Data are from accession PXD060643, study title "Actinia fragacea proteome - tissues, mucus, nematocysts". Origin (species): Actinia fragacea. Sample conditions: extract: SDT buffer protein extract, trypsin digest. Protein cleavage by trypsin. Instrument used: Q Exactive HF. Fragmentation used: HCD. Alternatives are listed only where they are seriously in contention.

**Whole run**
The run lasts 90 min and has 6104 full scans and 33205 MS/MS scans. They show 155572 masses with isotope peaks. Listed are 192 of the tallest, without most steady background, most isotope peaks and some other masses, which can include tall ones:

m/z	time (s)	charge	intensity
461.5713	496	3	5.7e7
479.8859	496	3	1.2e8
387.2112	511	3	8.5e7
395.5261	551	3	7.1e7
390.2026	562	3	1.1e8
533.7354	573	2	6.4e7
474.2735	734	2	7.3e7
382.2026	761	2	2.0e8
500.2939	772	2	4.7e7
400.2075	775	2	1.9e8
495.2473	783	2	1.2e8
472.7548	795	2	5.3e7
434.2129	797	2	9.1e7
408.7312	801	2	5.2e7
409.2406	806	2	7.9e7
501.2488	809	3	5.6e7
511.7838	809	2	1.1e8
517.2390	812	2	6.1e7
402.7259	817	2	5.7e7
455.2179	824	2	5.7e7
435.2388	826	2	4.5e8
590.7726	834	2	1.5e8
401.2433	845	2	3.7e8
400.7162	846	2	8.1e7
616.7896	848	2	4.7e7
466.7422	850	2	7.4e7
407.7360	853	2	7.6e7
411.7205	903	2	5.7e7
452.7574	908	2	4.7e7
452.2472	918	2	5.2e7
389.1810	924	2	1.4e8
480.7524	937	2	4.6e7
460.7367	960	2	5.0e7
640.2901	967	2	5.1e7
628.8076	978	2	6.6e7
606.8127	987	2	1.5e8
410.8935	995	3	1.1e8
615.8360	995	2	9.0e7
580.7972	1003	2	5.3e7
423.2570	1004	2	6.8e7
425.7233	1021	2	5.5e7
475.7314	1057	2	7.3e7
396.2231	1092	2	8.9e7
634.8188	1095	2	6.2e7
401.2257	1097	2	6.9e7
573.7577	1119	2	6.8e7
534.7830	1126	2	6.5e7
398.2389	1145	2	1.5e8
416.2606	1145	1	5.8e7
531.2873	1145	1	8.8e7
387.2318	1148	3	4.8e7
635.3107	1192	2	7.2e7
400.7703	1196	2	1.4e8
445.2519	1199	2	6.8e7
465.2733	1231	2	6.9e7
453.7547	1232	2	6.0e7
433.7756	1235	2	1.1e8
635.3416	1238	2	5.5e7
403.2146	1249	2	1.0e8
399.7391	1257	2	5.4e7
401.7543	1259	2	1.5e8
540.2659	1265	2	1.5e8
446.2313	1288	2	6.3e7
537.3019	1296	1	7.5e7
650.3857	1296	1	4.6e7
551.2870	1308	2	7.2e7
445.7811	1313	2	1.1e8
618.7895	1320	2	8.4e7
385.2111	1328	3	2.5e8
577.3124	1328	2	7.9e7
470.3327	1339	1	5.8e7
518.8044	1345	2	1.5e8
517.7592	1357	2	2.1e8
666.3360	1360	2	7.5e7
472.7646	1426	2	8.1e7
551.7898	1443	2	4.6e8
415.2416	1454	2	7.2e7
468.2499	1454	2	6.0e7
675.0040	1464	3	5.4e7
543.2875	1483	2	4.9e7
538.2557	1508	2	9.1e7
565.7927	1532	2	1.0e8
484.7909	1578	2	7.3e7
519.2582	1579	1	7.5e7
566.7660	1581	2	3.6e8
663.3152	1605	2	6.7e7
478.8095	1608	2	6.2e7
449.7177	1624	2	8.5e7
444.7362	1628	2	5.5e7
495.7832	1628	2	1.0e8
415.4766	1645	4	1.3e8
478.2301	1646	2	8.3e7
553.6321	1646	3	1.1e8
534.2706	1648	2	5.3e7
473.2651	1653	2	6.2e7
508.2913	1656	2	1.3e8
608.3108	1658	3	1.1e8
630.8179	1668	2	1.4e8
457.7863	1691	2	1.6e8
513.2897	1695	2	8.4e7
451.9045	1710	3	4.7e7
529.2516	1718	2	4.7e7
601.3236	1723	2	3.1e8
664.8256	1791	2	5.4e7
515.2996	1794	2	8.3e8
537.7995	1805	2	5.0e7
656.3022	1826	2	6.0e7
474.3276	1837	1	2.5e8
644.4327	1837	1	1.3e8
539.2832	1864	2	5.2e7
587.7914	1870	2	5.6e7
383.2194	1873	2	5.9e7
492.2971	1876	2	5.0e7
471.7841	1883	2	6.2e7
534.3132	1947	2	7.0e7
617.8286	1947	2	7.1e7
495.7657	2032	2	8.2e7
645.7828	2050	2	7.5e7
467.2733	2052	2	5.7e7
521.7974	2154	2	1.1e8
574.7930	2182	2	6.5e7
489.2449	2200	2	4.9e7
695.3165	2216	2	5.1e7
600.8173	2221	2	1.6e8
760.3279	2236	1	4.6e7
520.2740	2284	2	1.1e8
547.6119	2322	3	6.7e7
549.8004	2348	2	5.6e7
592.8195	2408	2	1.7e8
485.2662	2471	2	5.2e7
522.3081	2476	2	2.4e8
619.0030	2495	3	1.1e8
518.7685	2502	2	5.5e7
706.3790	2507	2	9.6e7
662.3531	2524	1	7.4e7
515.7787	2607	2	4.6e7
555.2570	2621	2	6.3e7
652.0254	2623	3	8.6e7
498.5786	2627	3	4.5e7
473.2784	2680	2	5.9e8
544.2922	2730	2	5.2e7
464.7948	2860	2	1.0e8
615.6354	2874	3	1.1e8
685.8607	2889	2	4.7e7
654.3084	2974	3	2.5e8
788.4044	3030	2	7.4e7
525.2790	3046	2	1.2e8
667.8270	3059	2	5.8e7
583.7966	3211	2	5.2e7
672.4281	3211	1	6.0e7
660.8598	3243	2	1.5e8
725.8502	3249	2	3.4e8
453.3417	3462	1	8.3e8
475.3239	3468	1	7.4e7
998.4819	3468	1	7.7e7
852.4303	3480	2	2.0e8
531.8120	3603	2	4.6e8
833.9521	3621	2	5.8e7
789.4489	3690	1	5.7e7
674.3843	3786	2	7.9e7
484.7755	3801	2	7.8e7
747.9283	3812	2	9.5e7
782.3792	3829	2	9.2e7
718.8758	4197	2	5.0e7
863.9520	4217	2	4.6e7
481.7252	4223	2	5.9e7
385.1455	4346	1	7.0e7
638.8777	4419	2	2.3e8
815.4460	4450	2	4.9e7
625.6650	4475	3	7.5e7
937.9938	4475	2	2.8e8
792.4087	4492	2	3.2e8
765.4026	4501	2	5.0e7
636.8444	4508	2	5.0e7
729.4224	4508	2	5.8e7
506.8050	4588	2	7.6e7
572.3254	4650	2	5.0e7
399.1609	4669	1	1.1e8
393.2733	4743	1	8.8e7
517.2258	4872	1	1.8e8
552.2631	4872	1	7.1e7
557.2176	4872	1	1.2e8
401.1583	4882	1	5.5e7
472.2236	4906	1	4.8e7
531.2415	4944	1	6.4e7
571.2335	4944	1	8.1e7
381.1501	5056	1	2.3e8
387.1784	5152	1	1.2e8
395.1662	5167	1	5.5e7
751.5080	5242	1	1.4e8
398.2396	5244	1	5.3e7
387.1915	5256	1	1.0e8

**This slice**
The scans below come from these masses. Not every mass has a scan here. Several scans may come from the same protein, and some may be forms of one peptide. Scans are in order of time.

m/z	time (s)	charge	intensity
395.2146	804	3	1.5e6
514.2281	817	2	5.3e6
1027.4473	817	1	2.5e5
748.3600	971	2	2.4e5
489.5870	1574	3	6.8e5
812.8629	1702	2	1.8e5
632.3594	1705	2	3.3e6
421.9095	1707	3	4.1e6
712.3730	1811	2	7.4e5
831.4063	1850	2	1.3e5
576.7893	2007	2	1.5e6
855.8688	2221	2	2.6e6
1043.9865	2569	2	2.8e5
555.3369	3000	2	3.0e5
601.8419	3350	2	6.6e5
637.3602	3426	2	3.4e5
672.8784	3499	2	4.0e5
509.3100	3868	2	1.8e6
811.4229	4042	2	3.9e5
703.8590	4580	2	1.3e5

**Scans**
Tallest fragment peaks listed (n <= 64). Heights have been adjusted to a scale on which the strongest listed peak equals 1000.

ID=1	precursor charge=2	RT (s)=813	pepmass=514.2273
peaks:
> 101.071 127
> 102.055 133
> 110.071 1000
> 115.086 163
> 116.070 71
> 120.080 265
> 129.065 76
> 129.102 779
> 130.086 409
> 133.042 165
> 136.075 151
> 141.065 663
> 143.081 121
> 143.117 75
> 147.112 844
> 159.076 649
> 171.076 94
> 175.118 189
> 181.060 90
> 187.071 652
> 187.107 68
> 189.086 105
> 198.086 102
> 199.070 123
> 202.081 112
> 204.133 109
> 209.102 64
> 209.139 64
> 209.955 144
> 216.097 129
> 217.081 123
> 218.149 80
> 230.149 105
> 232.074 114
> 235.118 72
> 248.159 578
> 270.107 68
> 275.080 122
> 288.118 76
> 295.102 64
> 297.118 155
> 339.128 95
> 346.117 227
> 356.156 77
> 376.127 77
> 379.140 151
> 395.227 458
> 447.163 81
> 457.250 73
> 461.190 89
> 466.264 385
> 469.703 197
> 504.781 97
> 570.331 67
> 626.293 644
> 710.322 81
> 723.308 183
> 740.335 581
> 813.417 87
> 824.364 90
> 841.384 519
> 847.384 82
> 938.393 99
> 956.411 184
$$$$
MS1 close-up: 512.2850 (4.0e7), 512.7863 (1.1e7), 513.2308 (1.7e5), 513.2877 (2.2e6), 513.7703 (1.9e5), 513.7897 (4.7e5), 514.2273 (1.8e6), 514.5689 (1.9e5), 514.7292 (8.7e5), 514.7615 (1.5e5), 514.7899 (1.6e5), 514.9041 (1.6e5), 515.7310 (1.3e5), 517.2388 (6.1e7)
Peptide candidates: {"ADTNC[Carbamidomethyl]AFTK": "99%"}
Protein: Peroxiredoxin-5 (LOC116306146, A0A6P8J1R1, Actinia tenebrosa)
Fragment matches: 147.11 [y1], 129.10 [y1-H2O], 187.07 [b2], 159.08 [a2], 626.29 [y5], 740.34 [y6], 248.16 [y2], 841.38 [y7], 395.23 [y3], 130.09 [y1-NH3], 466.26 [y4], 120.08 [F immonium], 346.12 [internal NC[Carbamidomethyl]A], 469.70 [y8-H2O^2], 956.41 [y8], 723.31 [y6-NH3], 133.04 [C(cam) immonium], 379.14 [internal C[Carbamidomethyl]AF], 216.10 [internal TN], 199.07 [internal DT-H2O], 217.08 [internal DT], 275.08 [internal NC[Carbamidomethyl]], 232.07 [internal C[Carbamidomethyl]A], 189.09 [internal DT-CO], 230.15 [y2-H2O], 198.09 [internal TN-H2O], 938.39 [y8-H2O], 824.36 [y7-NH3], 447.16 [internal TNC[Carbamidomethyl]A], 376.13 [internal TNC[Carbamidomethyl]], 288.12 [b3], 270.11 [b3-H2O]

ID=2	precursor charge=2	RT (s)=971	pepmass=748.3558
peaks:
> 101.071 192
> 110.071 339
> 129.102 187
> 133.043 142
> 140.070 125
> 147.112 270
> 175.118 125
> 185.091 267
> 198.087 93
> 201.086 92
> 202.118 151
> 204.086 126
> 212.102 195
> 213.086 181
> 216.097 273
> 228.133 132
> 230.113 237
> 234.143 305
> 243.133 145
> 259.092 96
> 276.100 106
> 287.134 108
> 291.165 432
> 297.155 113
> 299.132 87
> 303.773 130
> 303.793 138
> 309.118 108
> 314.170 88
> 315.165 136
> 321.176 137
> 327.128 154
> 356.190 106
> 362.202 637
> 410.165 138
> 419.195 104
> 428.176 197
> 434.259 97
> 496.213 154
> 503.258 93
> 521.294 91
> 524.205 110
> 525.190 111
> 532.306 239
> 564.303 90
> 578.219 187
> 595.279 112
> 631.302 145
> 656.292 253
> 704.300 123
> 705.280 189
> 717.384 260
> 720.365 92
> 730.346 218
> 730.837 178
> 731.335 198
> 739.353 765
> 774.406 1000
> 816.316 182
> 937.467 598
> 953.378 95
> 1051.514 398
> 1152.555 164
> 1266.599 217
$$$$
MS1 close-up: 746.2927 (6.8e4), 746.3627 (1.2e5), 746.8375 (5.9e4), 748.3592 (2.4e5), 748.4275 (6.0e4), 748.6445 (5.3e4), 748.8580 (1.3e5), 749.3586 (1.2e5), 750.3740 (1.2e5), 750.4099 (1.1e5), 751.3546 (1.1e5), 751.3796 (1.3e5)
Peptide candidates: {"QTNTNYGGQGIAGSK": "99%"}
Protein: Serine protease K12H4.7 (LOC116303022, A0A6P8IMR1, Actinia tenebrosa)
Fragment matches: 774.41 [y9], 739.35 [prec-H2O^2], 362.20 [y4], 937.47 [y10], 291.17 [y3], 1051.51 [y11], 234.14 [y2], 216.10 [internal TN], 147.11 [y1], 717.38 [y8], 532.31 [y6], 230.11 [b2], 1266.60 [y13], 428.18 [b4-NH3], 212.10 [b2-H2O], 101.07 [a1], 705.28 [b6-NH3], 129.10 [y1-H2O], 213.09 [b2-NH3], 1152.56 [y12], 327.13 [b3-NH3], 202.12 [a2], 704.30 [b6-H2O], 356.19 [internal GQGI], 198.09 [internal TN-H2O]

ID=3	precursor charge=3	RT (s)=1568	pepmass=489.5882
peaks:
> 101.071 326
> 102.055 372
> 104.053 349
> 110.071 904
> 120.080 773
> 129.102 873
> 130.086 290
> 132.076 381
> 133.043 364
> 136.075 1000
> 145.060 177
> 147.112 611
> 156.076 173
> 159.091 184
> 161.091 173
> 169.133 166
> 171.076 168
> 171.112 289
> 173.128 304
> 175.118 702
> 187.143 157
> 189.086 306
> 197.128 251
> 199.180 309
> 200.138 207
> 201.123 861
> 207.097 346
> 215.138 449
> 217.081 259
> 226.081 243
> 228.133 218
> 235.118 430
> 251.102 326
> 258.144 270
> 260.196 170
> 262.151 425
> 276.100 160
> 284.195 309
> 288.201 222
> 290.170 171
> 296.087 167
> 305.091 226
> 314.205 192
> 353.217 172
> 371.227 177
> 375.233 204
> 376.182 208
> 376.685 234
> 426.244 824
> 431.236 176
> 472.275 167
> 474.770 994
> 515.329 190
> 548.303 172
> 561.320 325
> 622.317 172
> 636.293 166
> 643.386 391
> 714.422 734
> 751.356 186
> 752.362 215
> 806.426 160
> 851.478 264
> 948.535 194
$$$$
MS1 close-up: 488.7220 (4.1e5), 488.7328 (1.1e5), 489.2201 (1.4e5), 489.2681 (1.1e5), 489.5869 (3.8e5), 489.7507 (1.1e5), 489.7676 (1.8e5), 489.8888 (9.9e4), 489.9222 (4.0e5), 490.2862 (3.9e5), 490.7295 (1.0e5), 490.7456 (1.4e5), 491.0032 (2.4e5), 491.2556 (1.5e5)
Peptide candidates: {"NQEFPHAQQVLR": "99%"}
Protein: Coiled-coil domain-containing protein 40-like (LOC116291159, A0A6P8HND8, Actinia tenebrosa)
Fragment matches: 474.77 [y8^2], 110.07 [H immonium], 426.24 [y7^2], 120.08 [F immonium], 714.42 [y6], 175.12 [y1], 643.39 [y5], 102.06 [E immonium], 101.07 [Q immonium], 851.48 [y7], 226.08 [b2-NH3], 288.20 [y2], 948.54 [y8], 515.33 [y4], 548.30 [y9^2]

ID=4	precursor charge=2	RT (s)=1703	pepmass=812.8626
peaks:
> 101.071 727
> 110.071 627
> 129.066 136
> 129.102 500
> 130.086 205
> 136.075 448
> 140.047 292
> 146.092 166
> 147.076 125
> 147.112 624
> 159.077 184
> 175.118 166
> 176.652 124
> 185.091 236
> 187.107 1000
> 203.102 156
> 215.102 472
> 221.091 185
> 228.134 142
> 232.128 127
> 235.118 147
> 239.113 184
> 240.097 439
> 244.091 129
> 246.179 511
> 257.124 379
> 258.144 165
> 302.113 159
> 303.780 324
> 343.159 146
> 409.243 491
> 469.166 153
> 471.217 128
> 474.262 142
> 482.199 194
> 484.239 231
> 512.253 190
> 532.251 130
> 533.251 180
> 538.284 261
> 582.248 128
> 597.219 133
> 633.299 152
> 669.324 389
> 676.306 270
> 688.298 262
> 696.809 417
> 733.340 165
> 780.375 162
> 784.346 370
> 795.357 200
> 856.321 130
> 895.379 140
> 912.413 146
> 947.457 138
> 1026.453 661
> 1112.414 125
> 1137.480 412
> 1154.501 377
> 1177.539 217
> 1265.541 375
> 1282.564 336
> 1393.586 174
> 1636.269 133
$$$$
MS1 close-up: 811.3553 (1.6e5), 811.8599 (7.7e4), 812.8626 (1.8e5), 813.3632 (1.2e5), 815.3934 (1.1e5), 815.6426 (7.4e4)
Peptide candidates: {"DVQQQNQDMEYVK": "99%"}
Protein: Coiled-coil domain-containing protein 40-like (LOC116291159, A0A6P8HND8, Actinia tenebrosa)
Fragment matches: 187.11 [a2], 101.07 [Q immonium], 1026.45 [y8], 147.11 [y1], 246.18 [y2], 129.10 [y1-H2O], 409.24 [y3], 215.10 [b2], 136.08 [Y immonium], 696.81 [y11-H2O^2], 1137.48 [y9-NH3], 669.32 [y5], 257.12 [internal QQ], 1154.50 [y9], 1265.54 [y10-NH3], 784.35 [y6], 1282.56 [y10], 538.28 [y4], 130.09 [y1-NH3], 1393.59 [y11-NH3], 912.41 [y7], 343.16 [b3], 228.13 [internal VQ], 895.38 [y7-NH3], 244.09 [internal QD], 582.25 [b5-NH3], 471.22 [b4]

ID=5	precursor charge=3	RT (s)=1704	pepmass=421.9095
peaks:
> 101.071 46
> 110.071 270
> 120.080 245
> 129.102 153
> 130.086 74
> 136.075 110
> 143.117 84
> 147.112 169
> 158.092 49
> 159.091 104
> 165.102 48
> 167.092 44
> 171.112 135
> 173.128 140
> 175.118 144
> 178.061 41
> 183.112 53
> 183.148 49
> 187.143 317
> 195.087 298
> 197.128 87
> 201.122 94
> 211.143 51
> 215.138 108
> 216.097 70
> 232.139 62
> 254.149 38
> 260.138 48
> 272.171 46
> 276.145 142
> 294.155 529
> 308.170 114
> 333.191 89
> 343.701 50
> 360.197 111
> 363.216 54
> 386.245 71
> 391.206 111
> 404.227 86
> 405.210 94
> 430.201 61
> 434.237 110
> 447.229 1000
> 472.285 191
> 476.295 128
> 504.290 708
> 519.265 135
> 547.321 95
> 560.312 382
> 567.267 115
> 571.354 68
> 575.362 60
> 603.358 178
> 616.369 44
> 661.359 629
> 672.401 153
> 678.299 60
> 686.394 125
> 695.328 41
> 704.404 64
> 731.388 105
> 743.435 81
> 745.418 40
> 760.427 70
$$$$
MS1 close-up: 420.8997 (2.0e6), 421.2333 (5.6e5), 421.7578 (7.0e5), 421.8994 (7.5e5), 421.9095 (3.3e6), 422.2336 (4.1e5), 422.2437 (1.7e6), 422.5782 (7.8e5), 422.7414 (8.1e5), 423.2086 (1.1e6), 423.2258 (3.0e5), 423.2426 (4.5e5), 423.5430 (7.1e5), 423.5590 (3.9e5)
Peptide candidates: {"HGVPLVTISQGR": "99%"}
Protein: dihydropyrimidinase (LOC116307765, A0A6P8JAU8, Actinia tenebrosa)
Fragment matches: 447.23 [y4], 504.29 [b5], 661.36 [y6], 294.16 [b3], 560.31 [y5], 187.14 [internal TI-CO], 195.09 [b2], 110.07 [H immonium], 603.36 [b6], 175.12 [y1], 276.15 [b3-H2O], 173.13 [internal VT-CO], 476.30 [a5], 686.39 [b7-H2O], 360.20 [y3], 391.21 [b4], 215.14 [internal TI], 201.12 [internal VT], 197.13 [internal VP], 216.10 [internal SQ], 760.43 [y7], 704.40 [b7], 232.14 [y2], 430.20 [y4-NH3], 575.36 [a6], 183.11 [internal VT-H2O], 211.14 [internal PL], 343.70 [b7-H2O^2], 183.15 [internal PL-CO], 158.09 [y1-NH3], 101.07 [Q immonium], 167.09 [a2], 254.15 [internal GVP]

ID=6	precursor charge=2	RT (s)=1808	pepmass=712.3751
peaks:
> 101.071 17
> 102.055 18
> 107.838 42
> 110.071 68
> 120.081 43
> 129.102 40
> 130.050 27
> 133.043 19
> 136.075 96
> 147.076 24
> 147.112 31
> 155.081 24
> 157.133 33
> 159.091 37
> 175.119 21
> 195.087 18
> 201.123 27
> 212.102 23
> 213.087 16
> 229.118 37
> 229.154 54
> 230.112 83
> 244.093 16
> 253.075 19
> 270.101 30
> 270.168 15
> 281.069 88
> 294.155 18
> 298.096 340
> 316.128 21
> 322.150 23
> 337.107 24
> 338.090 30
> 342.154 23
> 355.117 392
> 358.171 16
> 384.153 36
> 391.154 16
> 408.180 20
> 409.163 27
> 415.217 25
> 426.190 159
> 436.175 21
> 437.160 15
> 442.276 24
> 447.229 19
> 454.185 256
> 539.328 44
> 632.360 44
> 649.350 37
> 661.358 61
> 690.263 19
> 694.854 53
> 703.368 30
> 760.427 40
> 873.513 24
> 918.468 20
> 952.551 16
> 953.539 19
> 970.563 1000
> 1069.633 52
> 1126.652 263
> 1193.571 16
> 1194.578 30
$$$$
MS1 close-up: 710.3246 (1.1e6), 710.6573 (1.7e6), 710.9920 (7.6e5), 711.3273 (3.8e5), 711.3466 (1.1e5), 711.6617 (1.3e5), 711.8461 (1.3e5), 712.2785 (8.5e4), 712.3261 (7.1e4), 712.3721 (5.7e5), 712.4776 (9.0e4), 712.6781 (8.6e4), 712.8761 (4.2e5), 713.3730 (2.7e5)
Compared with scan 5, this peptide measures about 160.03 Da heavier. Recurring here: that scan's y1, y4, y6 and y7. Shifted by that mass: that scan's b2 to 355.12 (b3 here), b3 to 454.19 (b4 here).
Peptide candidates: {"C[Carbamidomethyl]HGVPLVTISQGR": "99%"}
Protein: dihydropyrimidinase (LOC116307765, A0A6P8JAU8, Actinia tenebrosa)
Fragment matches: 970.56 [y9], 355.12 [b3], 298.10 [b2], 1126.65 [y11], 454.19 [b4], 426.19 [a4], 110.07 [H immonium], 661.36 [y6], 1069.63 [y10], 632.36 [y12^2], 760.43 [y7], 270.10 [a2], 703.37 [prec-H2O^2], 201.12 [internal VT], 873.51 [y8], 337.11 [b3-H2O], 175.12 [y1], 436.18 [b4-H2O], 447.23 [y4], 953.54 [y9-NH3], 133.04 [a1], 195.09 [internal HG], 294.16 [internal HGV], 101.07 [Q immonium], 952.55 [y9-H2O]

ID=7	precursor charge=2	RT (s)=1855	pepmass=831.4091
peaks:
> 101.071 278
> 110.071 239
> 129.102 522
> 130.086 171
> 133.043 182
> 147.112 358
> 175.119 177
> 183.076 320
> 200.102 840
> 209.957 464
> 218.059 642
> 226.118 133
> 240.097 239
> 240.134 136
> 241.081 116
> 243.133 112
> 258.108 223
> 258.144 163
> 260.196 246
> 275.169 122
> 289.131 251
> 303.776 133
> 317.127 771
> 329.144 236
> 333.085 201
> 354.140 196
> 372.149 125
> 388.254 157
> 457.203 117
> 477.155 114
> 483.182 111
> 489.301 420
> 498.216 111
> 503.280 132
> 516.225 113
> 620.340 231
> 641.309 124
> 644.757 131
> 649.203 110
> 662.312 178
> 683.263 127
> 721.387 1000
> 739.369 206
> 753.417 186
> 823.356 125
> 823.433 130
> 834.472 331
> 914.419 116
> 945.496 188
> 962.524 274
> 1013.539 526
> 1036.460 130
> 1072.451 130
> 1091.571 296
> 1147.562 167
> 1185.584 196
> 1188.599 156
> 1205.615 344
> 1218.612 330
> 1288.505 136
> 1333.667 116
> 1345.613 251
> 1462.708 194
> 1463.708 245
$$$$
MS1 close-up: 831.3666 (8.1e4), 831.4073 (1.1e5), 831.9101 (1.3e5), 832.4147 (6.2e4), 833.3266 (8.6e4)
Peptide candidates: {"AQEQNEQITMTQIK": "99%"}
Protein: Coiled-coil domain-containing protein 40-like (LOC116291159, A0A6P8HND8, Actinia tenebrosa)
Fragment matches: 721.39 [y6], 200.10 [b2], 129.10 [y1-H2O], 489.30 [y4], 147.11 [y1], 1205.62 [y10], 834.47 [y7], 183.08 [b2-NH3], 1091.57 [y9], 101.07 [Q immonium], 962.52 [y8], 260.20 [y2], 1463.71 [y12 M+1], 329.14 [b3], 620.34 [y5], 354.14 [internal EQN-H2O], 1462.71 [y12], 945.50 [y8-NH3], 130.09 [y1-NH3], 388.25 [y3], 683.26 [b6-NH3], 372.15 [internal EQN], 457.20 [b4], 1333.67 [y11]
Further peaks fit a co-eluting peptide: C[Carbamidomethyl]GVC[Carbamidomethyl]GDPYHLEVQK, 2+, precursor 831.37. Ions: 218.06 [b2], 275.17 [y2], 317.13 [b3], 477.16 [b4], 503.28 [y4], 649.20 [b6], 753.42 [y6], 1013.54 [y8], 1185.58 [y10], 1288.51 [b11], 1345.61 [y11]

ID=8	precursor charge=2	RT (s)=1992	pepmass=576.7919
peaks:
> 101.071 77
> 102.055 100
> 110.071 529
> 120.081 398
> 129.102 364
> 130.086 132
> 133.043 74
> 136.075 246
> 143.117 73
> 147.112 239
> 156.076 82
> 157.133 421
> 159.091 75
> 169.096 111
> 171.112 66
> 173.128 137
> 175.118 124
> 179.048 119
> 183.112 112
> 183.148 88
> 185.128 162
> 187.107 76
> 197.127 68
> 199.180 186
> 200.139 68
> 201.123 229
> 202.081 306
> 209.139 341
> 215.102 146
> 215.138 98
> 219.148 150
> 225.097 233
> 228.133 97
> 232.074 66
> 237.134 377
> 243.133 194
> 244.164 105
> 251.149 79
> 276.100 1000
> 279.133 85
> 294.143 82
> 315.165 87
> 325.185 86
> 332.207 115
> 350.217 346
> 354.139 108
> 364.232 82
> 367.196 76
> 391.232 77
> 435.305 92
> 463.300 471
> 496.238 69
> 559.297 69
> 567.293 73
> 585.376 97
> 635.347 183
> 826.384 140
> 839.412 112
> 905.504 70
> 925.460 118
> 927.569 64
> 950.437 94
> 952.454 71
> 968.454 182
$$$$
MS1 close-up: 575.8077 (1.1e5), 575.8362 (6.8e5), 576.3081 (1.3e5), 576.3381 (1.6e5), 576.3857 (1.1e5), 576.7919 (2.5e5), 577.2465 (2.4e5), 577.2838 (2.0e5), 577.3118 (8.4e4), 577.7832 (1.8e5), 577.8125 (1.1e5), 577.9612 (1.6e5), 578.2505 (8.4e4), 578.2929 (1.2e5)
Peptide candidates: {"AIETEIEGYK": "85%"}
Protein: Coiled-coil domain-containing protein 40-like (LOC116291159, A0A6P8HND8, Actinia tenebrosa)
Fragment matches: 157.13 [a2], 129.10 [y1-H2O], 136.08 [Y immonium], 147.11 [y1], 968.45 [y8], 185.13 [b2], 130.09 [y1-NH3], 839.41 [y7], 102.06 [E immonium], 950.44 [y8-H2O], 367.20 [y3], 496.24 [y4]

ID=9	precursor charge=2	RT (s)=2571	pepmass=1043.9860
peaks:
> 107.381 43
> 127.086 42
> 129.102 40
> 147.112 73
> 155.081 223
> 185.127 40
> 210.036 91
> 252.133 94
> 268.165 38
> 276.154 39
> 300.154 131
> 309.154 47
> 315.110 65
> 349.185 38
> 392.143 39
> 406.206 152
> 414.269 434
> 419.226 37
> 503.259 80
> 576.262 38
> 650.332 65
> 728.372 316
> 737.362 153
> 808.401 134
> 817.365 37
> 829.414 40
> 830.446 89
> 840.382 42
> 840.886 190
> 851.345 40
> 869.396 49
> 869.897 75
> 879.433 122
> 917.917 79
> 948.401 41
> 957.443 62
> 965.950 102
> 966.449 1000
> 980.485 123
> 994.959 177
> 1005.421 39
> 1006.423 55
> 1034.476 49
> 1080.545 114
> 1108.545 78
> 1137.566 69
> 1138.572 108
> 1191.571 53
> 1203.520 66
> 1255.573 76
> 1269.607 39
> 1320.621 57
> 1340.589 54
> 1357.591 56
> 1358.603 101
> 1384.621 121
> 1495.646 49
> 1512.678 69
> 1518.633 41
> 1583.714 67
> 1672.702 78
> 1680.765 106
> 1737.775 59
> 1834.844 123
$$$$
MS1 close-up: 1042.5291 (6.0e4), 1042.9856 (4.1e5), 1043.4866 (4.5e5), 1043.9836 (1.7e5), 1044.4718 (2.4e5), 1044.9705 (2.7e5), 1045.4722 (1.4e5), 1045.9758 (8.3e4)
Peptide candidates: no peptide assigned

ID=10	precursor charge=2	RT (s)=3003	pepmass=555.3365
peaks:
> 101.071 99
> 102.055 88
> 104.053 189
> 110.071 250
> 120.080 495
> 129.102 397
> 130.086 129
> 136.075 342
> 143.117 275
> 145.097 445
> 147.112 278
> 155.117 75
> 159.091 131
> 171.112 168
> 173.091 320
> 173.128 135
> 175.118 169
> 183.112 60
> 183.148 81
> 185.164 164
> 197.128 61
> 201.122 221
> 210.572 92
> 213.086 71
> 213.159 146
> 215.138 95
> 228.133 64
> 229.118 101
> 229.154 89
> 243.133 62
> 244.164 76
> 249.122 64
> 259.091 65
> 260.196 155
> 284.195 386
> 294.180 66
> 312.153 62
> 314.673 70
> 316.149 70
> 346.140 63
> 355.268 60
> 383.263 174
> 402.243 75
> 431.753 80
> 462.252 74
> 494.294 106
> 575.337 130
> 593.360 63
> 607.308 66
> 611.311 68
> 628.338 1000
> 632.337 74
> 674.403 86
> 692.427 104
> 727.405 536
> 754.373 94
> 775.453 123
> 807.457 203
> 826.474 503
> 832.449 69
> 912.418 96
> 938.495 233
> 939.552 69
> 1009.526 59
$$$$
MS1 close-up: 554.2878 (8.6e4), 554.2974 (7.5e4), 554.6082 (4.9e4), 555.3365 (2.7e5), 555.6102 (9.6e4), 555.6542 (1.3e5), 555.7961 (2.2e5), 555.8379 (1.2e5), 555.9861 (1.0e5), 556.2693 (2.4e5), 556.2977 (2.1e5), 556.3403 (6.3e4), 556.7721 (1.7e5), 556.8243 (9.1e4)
Peptide candidates: {"GLIVVPENLR": "99%"}
Protein: Uncharacterized protein LOC116296119 (LOC116296119, A0A6P8I4U8, Actinia tenebrosa)
Fragment matches: 628.34 [y5], 727.41 [y6], 826.47 [y7], 284.20 [b3], 143.12 [a2], 383.26 [b4], 175.12 [y1], 171.11 [b2], 102.06 [E immonium], 402.24 [y3], 314.67 [y5^2], 939.55 [y8], 611.31 [y5-NH3], 355.27 [a4]

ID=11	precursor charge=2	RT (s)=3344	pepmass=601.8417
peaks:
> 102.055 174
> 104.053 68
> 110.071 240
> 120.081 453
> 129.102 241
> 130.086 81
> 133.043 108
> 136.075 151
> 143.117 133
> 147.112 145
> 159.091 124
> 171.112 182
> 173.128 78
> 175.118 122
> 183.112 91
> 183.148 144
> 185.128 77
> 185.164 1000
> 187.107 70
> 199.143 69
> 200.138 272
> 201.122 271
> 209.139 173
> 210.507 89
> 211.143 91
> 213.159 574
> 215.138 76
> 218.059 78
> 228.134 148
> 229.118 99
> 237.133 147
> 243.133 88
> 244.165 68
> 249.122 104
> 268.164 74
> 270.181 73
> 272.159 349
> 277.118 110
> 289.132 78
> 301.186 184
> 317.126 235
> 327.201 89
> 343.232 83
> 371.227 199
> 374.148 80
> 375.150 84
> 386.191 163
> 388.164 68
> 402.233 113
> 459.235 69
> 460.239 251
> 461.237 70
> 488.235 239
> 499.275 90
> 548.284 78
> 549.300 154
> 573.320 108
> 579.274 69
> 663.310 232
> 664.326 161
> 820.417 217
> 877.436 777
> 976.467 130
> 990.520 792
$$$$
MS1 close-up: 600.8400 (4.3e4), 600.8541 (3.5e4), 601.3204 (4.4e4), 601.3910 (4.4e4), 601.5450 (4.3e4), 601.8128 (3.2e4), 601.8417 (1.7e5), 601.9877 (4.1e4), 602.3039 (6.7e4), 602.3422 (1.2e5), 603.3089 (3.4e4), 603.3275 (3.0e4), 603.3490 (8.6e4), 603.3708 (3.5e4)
Peptide candidates: {"LVLGGVDFTGPK": "99%"}
Protein: Proteasome subunit beta (LOC116296187, A0A6P8I530, Actinia tenebrosa)
Fragment matches: 185.16 [a2], 990.52 [y10], 877.44 [y9], 213.16 [b2], 120.08 [F immonium], 129.10 [y1-H2O], 820.42 [y8], 301.19 [y3], 171.11 [internal LG], 664.33 [y6], 549.30 [y5], 228.13 [internal LGG], 147.11 [y1], 143.12 [internal LG-CO], 402.23 [y4], 249.12 [internal FT], 327.20 [internal VLGG], 130.09 [y1-NH3], 270.18 [internal VLG], 244.17 [y2]

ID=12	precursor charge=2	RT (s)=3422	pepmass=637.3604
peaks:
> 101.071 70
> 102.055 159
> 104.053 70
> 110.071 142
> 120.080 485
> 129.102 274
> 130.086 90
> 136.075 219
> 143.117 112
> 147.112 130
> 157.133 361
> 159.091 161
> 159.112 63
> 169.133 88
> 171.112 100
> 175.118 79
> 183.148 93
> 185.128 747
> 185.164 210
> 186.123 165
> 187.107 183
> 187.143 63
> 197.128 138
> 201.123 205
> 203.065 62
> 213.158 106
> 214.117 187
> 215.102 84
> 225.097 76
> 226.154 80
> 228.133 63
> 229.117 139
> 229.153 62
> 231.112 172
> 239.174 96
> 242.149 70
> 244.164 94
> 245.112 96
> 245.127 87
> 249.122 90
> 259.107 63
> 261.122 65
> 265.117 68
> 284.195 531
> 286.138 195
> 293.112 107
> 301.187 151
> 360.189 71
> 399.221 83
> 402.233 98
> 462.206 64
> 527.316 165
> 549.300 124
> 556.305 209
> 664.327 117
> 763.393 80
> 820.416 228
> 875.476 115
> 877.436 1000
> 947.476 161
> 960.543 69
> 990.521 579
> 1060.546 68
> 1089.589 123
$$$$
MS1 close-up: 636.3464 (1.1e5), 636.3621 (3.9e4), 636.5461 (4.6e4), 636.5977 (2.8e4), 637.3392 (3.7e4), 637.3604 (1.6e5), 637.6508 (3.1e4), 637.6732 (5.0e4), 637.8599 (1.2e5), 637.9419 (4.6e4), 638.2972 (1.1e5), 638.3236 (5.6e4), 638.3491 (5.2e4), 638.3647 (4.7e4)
Relative to scan 11, this peptide measures about 71.04 Da heavier. Shared peaks include scan 11's y2, y3, y4, y5, y6, y8, y9 and y10. Shifted by that mass: that scan's b2 to 284.20 (b3 here).
Peptide candidates: {"ALVLGGVDFTGPK": "99%"}
Protein: Proteasome subunit beta (LOC116296187, A0A6P8I530, Actinia tenebrosa)
Fragment matches: 877.44 [y9], 185.13 [b2], 990.52 [y10], 284.20 [b3], 120.08 [F immonium], 157.13 [a2], 129.10 [y1-H2O], 820.42 [y8], 185.16 [internal LV-CO], 214.12 [internal GGV], 187.11 [internal VD-CO], 231.11 [internal FT-H2O], 301.19 [y3], 147.11 [y1], 549.30 [y5], 1089.59 [y11], 664.33 [y6], 143.12 [internal LG-CO], 213.16 [internal LV], 171.11 [internal LG], 402.23 [y4], 244.16 [y2], 249.12 [internal FT], 130.09 [y1-NH3], 215.10 [internal VD], 226.15 [y2-H2O], 763.39 [y7], 228.13 [internal LGG]

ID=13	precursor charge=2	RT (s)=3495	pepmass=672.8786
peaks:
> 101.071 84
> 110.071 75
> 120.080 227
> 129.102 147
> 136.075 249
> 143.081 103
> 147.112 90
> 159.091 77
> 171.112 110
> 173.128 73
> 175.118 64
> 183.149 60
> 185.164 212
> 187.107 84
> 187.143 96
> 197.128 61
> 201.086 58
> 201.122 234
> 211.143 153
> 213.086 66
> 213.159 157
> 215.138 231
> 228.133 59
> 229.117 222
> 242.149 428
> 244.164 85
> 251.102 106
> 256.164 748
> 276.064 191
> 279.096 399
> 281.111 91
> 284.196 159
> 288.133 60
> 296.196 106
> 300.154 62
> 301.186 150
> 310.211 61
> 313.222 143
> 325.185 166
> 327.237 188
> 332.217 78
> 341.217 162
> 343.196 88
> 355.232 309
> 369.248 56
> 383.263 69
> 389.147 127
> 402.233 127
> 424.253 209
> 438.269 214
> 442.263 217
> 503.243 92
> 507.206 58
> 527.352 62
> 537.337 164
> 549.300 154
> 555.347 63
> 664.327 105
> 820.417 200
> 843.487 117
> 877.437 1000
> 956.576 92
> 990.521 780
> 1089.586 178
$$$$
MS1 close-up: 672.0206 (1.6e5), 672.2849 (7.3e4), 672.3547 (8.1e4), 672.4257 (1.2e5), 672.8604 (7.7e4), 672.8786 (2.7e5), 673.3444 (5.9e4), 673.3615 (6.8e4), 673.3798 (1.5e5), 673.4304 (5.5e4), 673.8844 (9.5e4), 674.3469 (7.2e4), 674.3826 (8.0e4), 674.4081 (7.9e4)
Against scan 12, the neutral mass is about 71.04 Da heavier. Shared peaks include scan 12's y3, y4, y5, y6, y8, y9, y10 and y11. Shifted by that mass: that scan's b2 to 256.16 (b3 here), b3 to 355.23 (b4 here).
Peptide candidates: {"AALVLGGVDFTGPK": "99%"}
Protein: Proteasome subunit beta (LOC116296187, A0A6P8I530, Actinia tenebrosa)
Fragment matches: 877.44 [y9], 990.52 [y10], 256.16 [b3], 355.23 [b4], 120.08 [F immonium], 820.42 [y8], 327.24 [a4], 1089.59 [y11], 284.20 [internal ALV], 549.30 [y5], 301.19 [y3], 129.10 [y1-H2O], 402.23 [y4], 664.33 [y6], 143.08 [b2], 147.11 [y1], 244.16 [y2], 383.26 [internal LVLG], 228.13 [internal LGG]

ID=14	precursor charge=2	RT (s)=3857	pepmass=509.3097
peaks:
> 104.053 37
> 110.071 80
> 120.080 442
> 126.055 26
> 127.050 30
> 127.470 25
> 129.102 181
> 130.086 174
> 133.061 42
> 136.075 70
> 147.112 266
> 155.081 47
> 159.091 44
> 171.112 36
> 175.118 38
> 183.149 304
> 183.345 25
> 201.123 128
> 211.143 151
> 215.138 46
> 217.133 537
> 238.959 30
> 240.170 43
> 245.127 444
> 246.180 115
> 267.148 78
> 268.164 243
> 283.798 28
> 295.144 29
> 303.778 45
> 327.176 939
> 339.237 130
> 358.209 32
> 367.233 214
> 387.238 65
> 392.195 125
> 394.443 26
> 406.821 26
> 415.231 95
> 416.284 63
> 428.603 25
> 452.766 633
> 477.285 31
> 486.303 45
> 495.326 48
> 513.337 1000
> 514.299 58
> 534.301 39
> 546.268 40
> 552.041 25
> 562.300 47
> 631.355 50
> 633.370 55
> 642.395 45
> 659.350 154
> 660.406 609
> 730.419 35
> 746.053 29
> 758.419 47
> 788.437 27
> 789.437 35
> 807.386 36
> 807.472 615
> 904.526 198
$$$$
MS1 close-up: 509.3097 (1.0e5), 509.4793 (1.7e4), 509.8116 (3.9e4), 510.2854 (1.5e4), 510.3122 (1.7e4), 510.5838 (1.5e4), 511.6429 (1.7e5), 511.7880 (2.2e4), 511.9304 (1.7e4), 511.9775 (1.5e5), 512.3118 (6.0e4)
Peptide candidates: {"LPFFPGLVK": "99%"}
Protein: Nucleoside diphosphate kinase (LOC116297553, A0A6P8IAB7, Actinia tenebrosa)
Fragment matches: 513.34 [y5], 452.77 [y8^2], 807.47 [y7], 660.41 [y6], 217.13 [internal PF-CO], 245.13 [internal PF], 120.08 [F immonium], 183.15 [a2], 147.11 [y1], 268.16 [internal PGL], 367.23 [internal PGLV], 904.53 [y8], 129.10 [y1-H2O], 130.09 [y1-NH3], 659.35 [b6], 211.14 [b2], 392.20 [internal PFF], 246.18 [y2], 415.23 [internal FPGL], 267.15 [internal FF-CO], 416.28 [y4], 631.36 [a6], 155.08 [internal PG], 546.27 [internal PFFPG], 171.11 [internal GL], 358.21 [b3], 295.14 [internal FF]

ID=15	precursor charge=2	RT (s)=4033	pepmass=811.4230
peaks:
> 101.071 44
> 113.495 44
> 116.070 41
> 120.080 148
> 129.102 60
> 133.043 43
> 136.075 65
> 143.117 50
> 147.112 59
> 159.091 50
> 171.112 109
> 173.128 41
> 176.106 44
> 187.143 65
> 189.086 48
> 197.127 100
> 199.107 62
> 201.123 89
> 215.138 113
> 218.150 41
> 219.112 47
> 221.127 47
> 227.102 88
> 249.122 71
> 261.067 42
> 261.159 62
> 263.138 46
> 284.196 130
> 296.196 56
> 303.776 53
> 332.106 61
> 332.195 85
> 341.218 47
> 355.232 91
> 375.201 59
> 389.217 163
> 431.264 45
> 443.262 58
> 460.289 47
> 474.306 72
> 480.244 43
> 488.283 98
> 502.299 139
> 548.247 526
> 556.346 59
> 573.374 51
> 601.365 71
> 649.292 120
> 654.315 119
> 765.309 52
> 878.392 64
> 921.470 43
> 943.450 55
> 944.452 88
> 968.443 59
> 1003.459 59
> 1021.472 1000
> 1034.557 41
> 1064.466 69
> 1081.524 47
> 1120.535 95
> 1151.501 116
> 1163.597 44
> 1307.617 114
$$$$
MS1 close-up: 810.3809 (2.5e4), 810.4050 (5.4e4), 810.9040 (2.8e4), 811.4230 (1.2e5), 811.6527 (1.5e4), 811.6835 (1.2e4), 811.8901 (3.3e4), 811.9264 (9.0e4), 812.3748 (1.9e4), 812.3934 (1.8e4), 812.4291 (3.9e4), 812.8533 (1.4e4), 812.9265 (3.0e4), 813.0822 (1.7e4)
Peptide candidates: {"GILFAVPGAFTPGC[Carbamidomethyl]SK": "99%"}
Protein: Peroxiredoxin-5 (LOC116306146, A0A6P8J1R1, Actinia tenebrosa)
Fragment matches: 1021.47 [y10], 548.25 [y5], 120.08 [F immonium], 502.30 [b5], 284.20 [b3], 649.29 [y6], 171.11 [b2], 197.13 [internal VP], 1120.54 [y11], 332.20 [internal LFA], 474.31 [a5], 601.37 [b6], 249.12 [internal FT], 261.16 [internal LF], 199.11 [internal TP], 129.10 [y1-H2O], 1003.46 [y10-H2O], 147.11 [y1], 573.37 [a6], 143.12 [a2], 219.11 [internal FA], 221.13 [internal FT-CO], 431.26 [b4], 133.04 [C(cam) immonium]

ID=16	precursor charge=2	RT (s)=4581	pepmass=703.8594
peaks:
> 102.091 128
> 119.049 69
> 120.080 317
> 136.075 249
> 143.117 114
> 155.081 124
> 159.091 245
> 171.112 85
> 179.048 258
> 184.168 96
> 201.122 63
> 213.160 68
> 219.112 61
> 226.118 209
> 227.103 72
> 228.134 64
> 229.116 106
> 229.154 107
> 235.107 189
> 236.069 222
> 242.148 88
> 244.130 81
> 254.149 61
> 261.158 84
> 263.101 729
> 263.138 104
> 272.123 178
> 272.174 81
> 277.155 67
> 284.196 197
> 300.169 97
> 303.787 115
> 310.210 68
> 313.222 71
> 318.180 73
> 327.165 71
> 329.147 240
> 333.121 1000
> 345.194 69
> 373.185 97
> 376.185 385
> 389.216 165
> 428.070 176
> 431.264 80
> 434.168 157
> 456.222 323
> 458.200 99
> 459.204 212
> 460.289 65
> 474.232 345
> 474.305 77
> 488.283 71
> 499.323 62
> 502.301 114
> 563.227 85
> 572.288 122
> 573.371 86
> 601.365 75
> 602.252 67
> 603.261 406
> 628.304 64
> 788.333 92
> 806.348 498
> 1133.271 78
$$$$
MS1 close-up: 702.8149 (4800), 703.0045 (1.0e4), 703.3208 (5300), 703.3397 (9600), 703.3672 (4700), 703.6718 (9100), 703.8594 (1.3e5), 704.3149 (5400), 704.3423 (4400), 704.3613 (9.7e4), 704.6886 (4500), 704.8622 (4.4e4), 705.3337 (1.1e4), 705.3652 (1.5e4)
Compared with scan 15, the neutral mass is about 215.13 Da lighter. The peaks in common include that scan's b2, b3, b4, b5 and b6. Moved by the same mass: scan 15's y5 to 333.12 (y3 here), y6 to 434.17 (y4 here), y10 to 806.35 (y8 here).
Peptide candidates: {"GILFAVPGAFTPGC[Carbamidomethyl]": "99%"}
Protein: Peroxiredoxin-5 (LOC116306146, A0A6P8J1R1, Actinia tenebrosa)
Fragment matches: 333.12 [y3], 806.35 [y8], 474.23 [internal PGAFT], 120.08 [F immonium], 179.05 [y1], 236.07 [y2], 226.12 [internal PGA], 284.20 [b3], 434.17 [y4], 143.12 [a2], 502.30 [b5], 373.19 [internal PGAF], 788.33 [y8-H2O], 573.37 [a6], 171.11 [b2], 563.23 [y5-H2O], 431.26 [b4], 474.31 [a5], 601.37 [b6], 318.18 [internal FAV], 254.15 [internal VPG]

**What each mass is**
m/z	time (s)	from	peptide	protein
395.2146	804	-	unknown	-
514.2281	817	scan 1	ADTNC[Carbamidomethyl]AFTK	Peroxiredoxin-5 (A0A6P8J1R1)
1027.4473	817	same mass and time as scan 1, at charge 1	ADTNC[Carbamidomethyl]AFTK	Peroxiredoxin-5 (A0A6P8J1R1)
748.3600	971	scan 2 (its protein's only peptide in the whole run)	QTNTNYGGQGIAGSK	Serine protease K12H4.7 (A0A6P8IMR1) (rests on one peptide)
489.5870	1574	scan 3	NQEFPHAQQVLR	Coiled-coil domain-containing protein 40-like (A0A6P8HND8)
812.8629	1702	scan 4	DVQQQNQDMEYVK	Coiled-coil domain-containing protein 40-like (A0A6P8HND8)
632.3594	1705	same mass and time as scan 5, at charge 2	HGVPLVTISQGR	dihydropyrimidinase (A0A6P8JAU8)
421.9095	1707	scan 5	HGVPLVTISQGR	dihydropyrimidinase (A0A6P8JAU8)
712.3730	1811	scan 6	C[Carbamidomethyl]HGVPLVTISQGR	dihydropyrimidinase (A0A6P8JAU8)
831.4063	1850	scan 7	AQEQNEQITMTQIK	Coiled-coil domain-containing protein 40-like (A0A6P8HND8)
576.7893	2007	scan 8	AIETEIEGYK	Coiled-coil domain-containing protein 40-like (A0A6P8HND8)
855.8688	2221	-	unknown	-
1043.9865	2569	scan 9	unknown	-
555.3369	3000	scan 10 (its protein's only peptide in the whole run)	GLIVVPENLR	Uncharacterized protein LOC116296119 (A0A6P8I4U8) (rests on one peptide)
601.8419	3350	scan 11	LVLGGVDFTGPK	Proteasome subunit beta (A0A6P8I530)
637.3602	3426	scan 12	ALVLGGVDFTGPK	Proteasome subunit beta (A0A6P8I530)
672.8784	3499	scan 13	AALVLGGVDFTGPK	Proteasome subunit beta (A0A6P8I530)
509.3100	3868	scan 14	LPFFPGLVK	Nucleoside diphosphate kinase (A0A6P8IAB7)
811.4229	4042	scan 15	GILFAVPGAFTPGC[Carbamidomethyl]SK	Peroxiredoxin-5 (A0A6P8J1R1)
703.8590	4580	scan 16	GILFAVPGAFTPGC[Carbamidomethyl]	Peroxiredoxin-5 (A0A6P8J1R1)

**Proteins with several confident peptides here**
- Scans 1, 15 and 16: 3 peptides of Peroxiredoxin-5 (LOC116306146, A0A6P8J1R1, Actinia tenebrosa). These scans cover residues 67-82 and 131-139 of its 192 residues.
- Scans 3, 4, 7 and 8: 4 peptides of Coiled-coil domain-containing protein 40-like (LOC116291159, A0A6P8HND8, Actinia tenebrosa). These scans cover residues 389-398, 404-417, 650-662 and 975-986 of its 1000 residues.
- Scans 5 and 6: 2 peptides of dihydropyrimidinase (LOC116307765, A0A6P8JAU8, Actinia tenebrosa). These scans cover residues 433-445 of its 568 residues.
- Scans 11, 12 and 13: 3 peptides of Proteasome subunit beta (LOC116296187, A0A6P8I530, Actinia tenebrosa). These scans cover residues 138-151 of its 279 residues.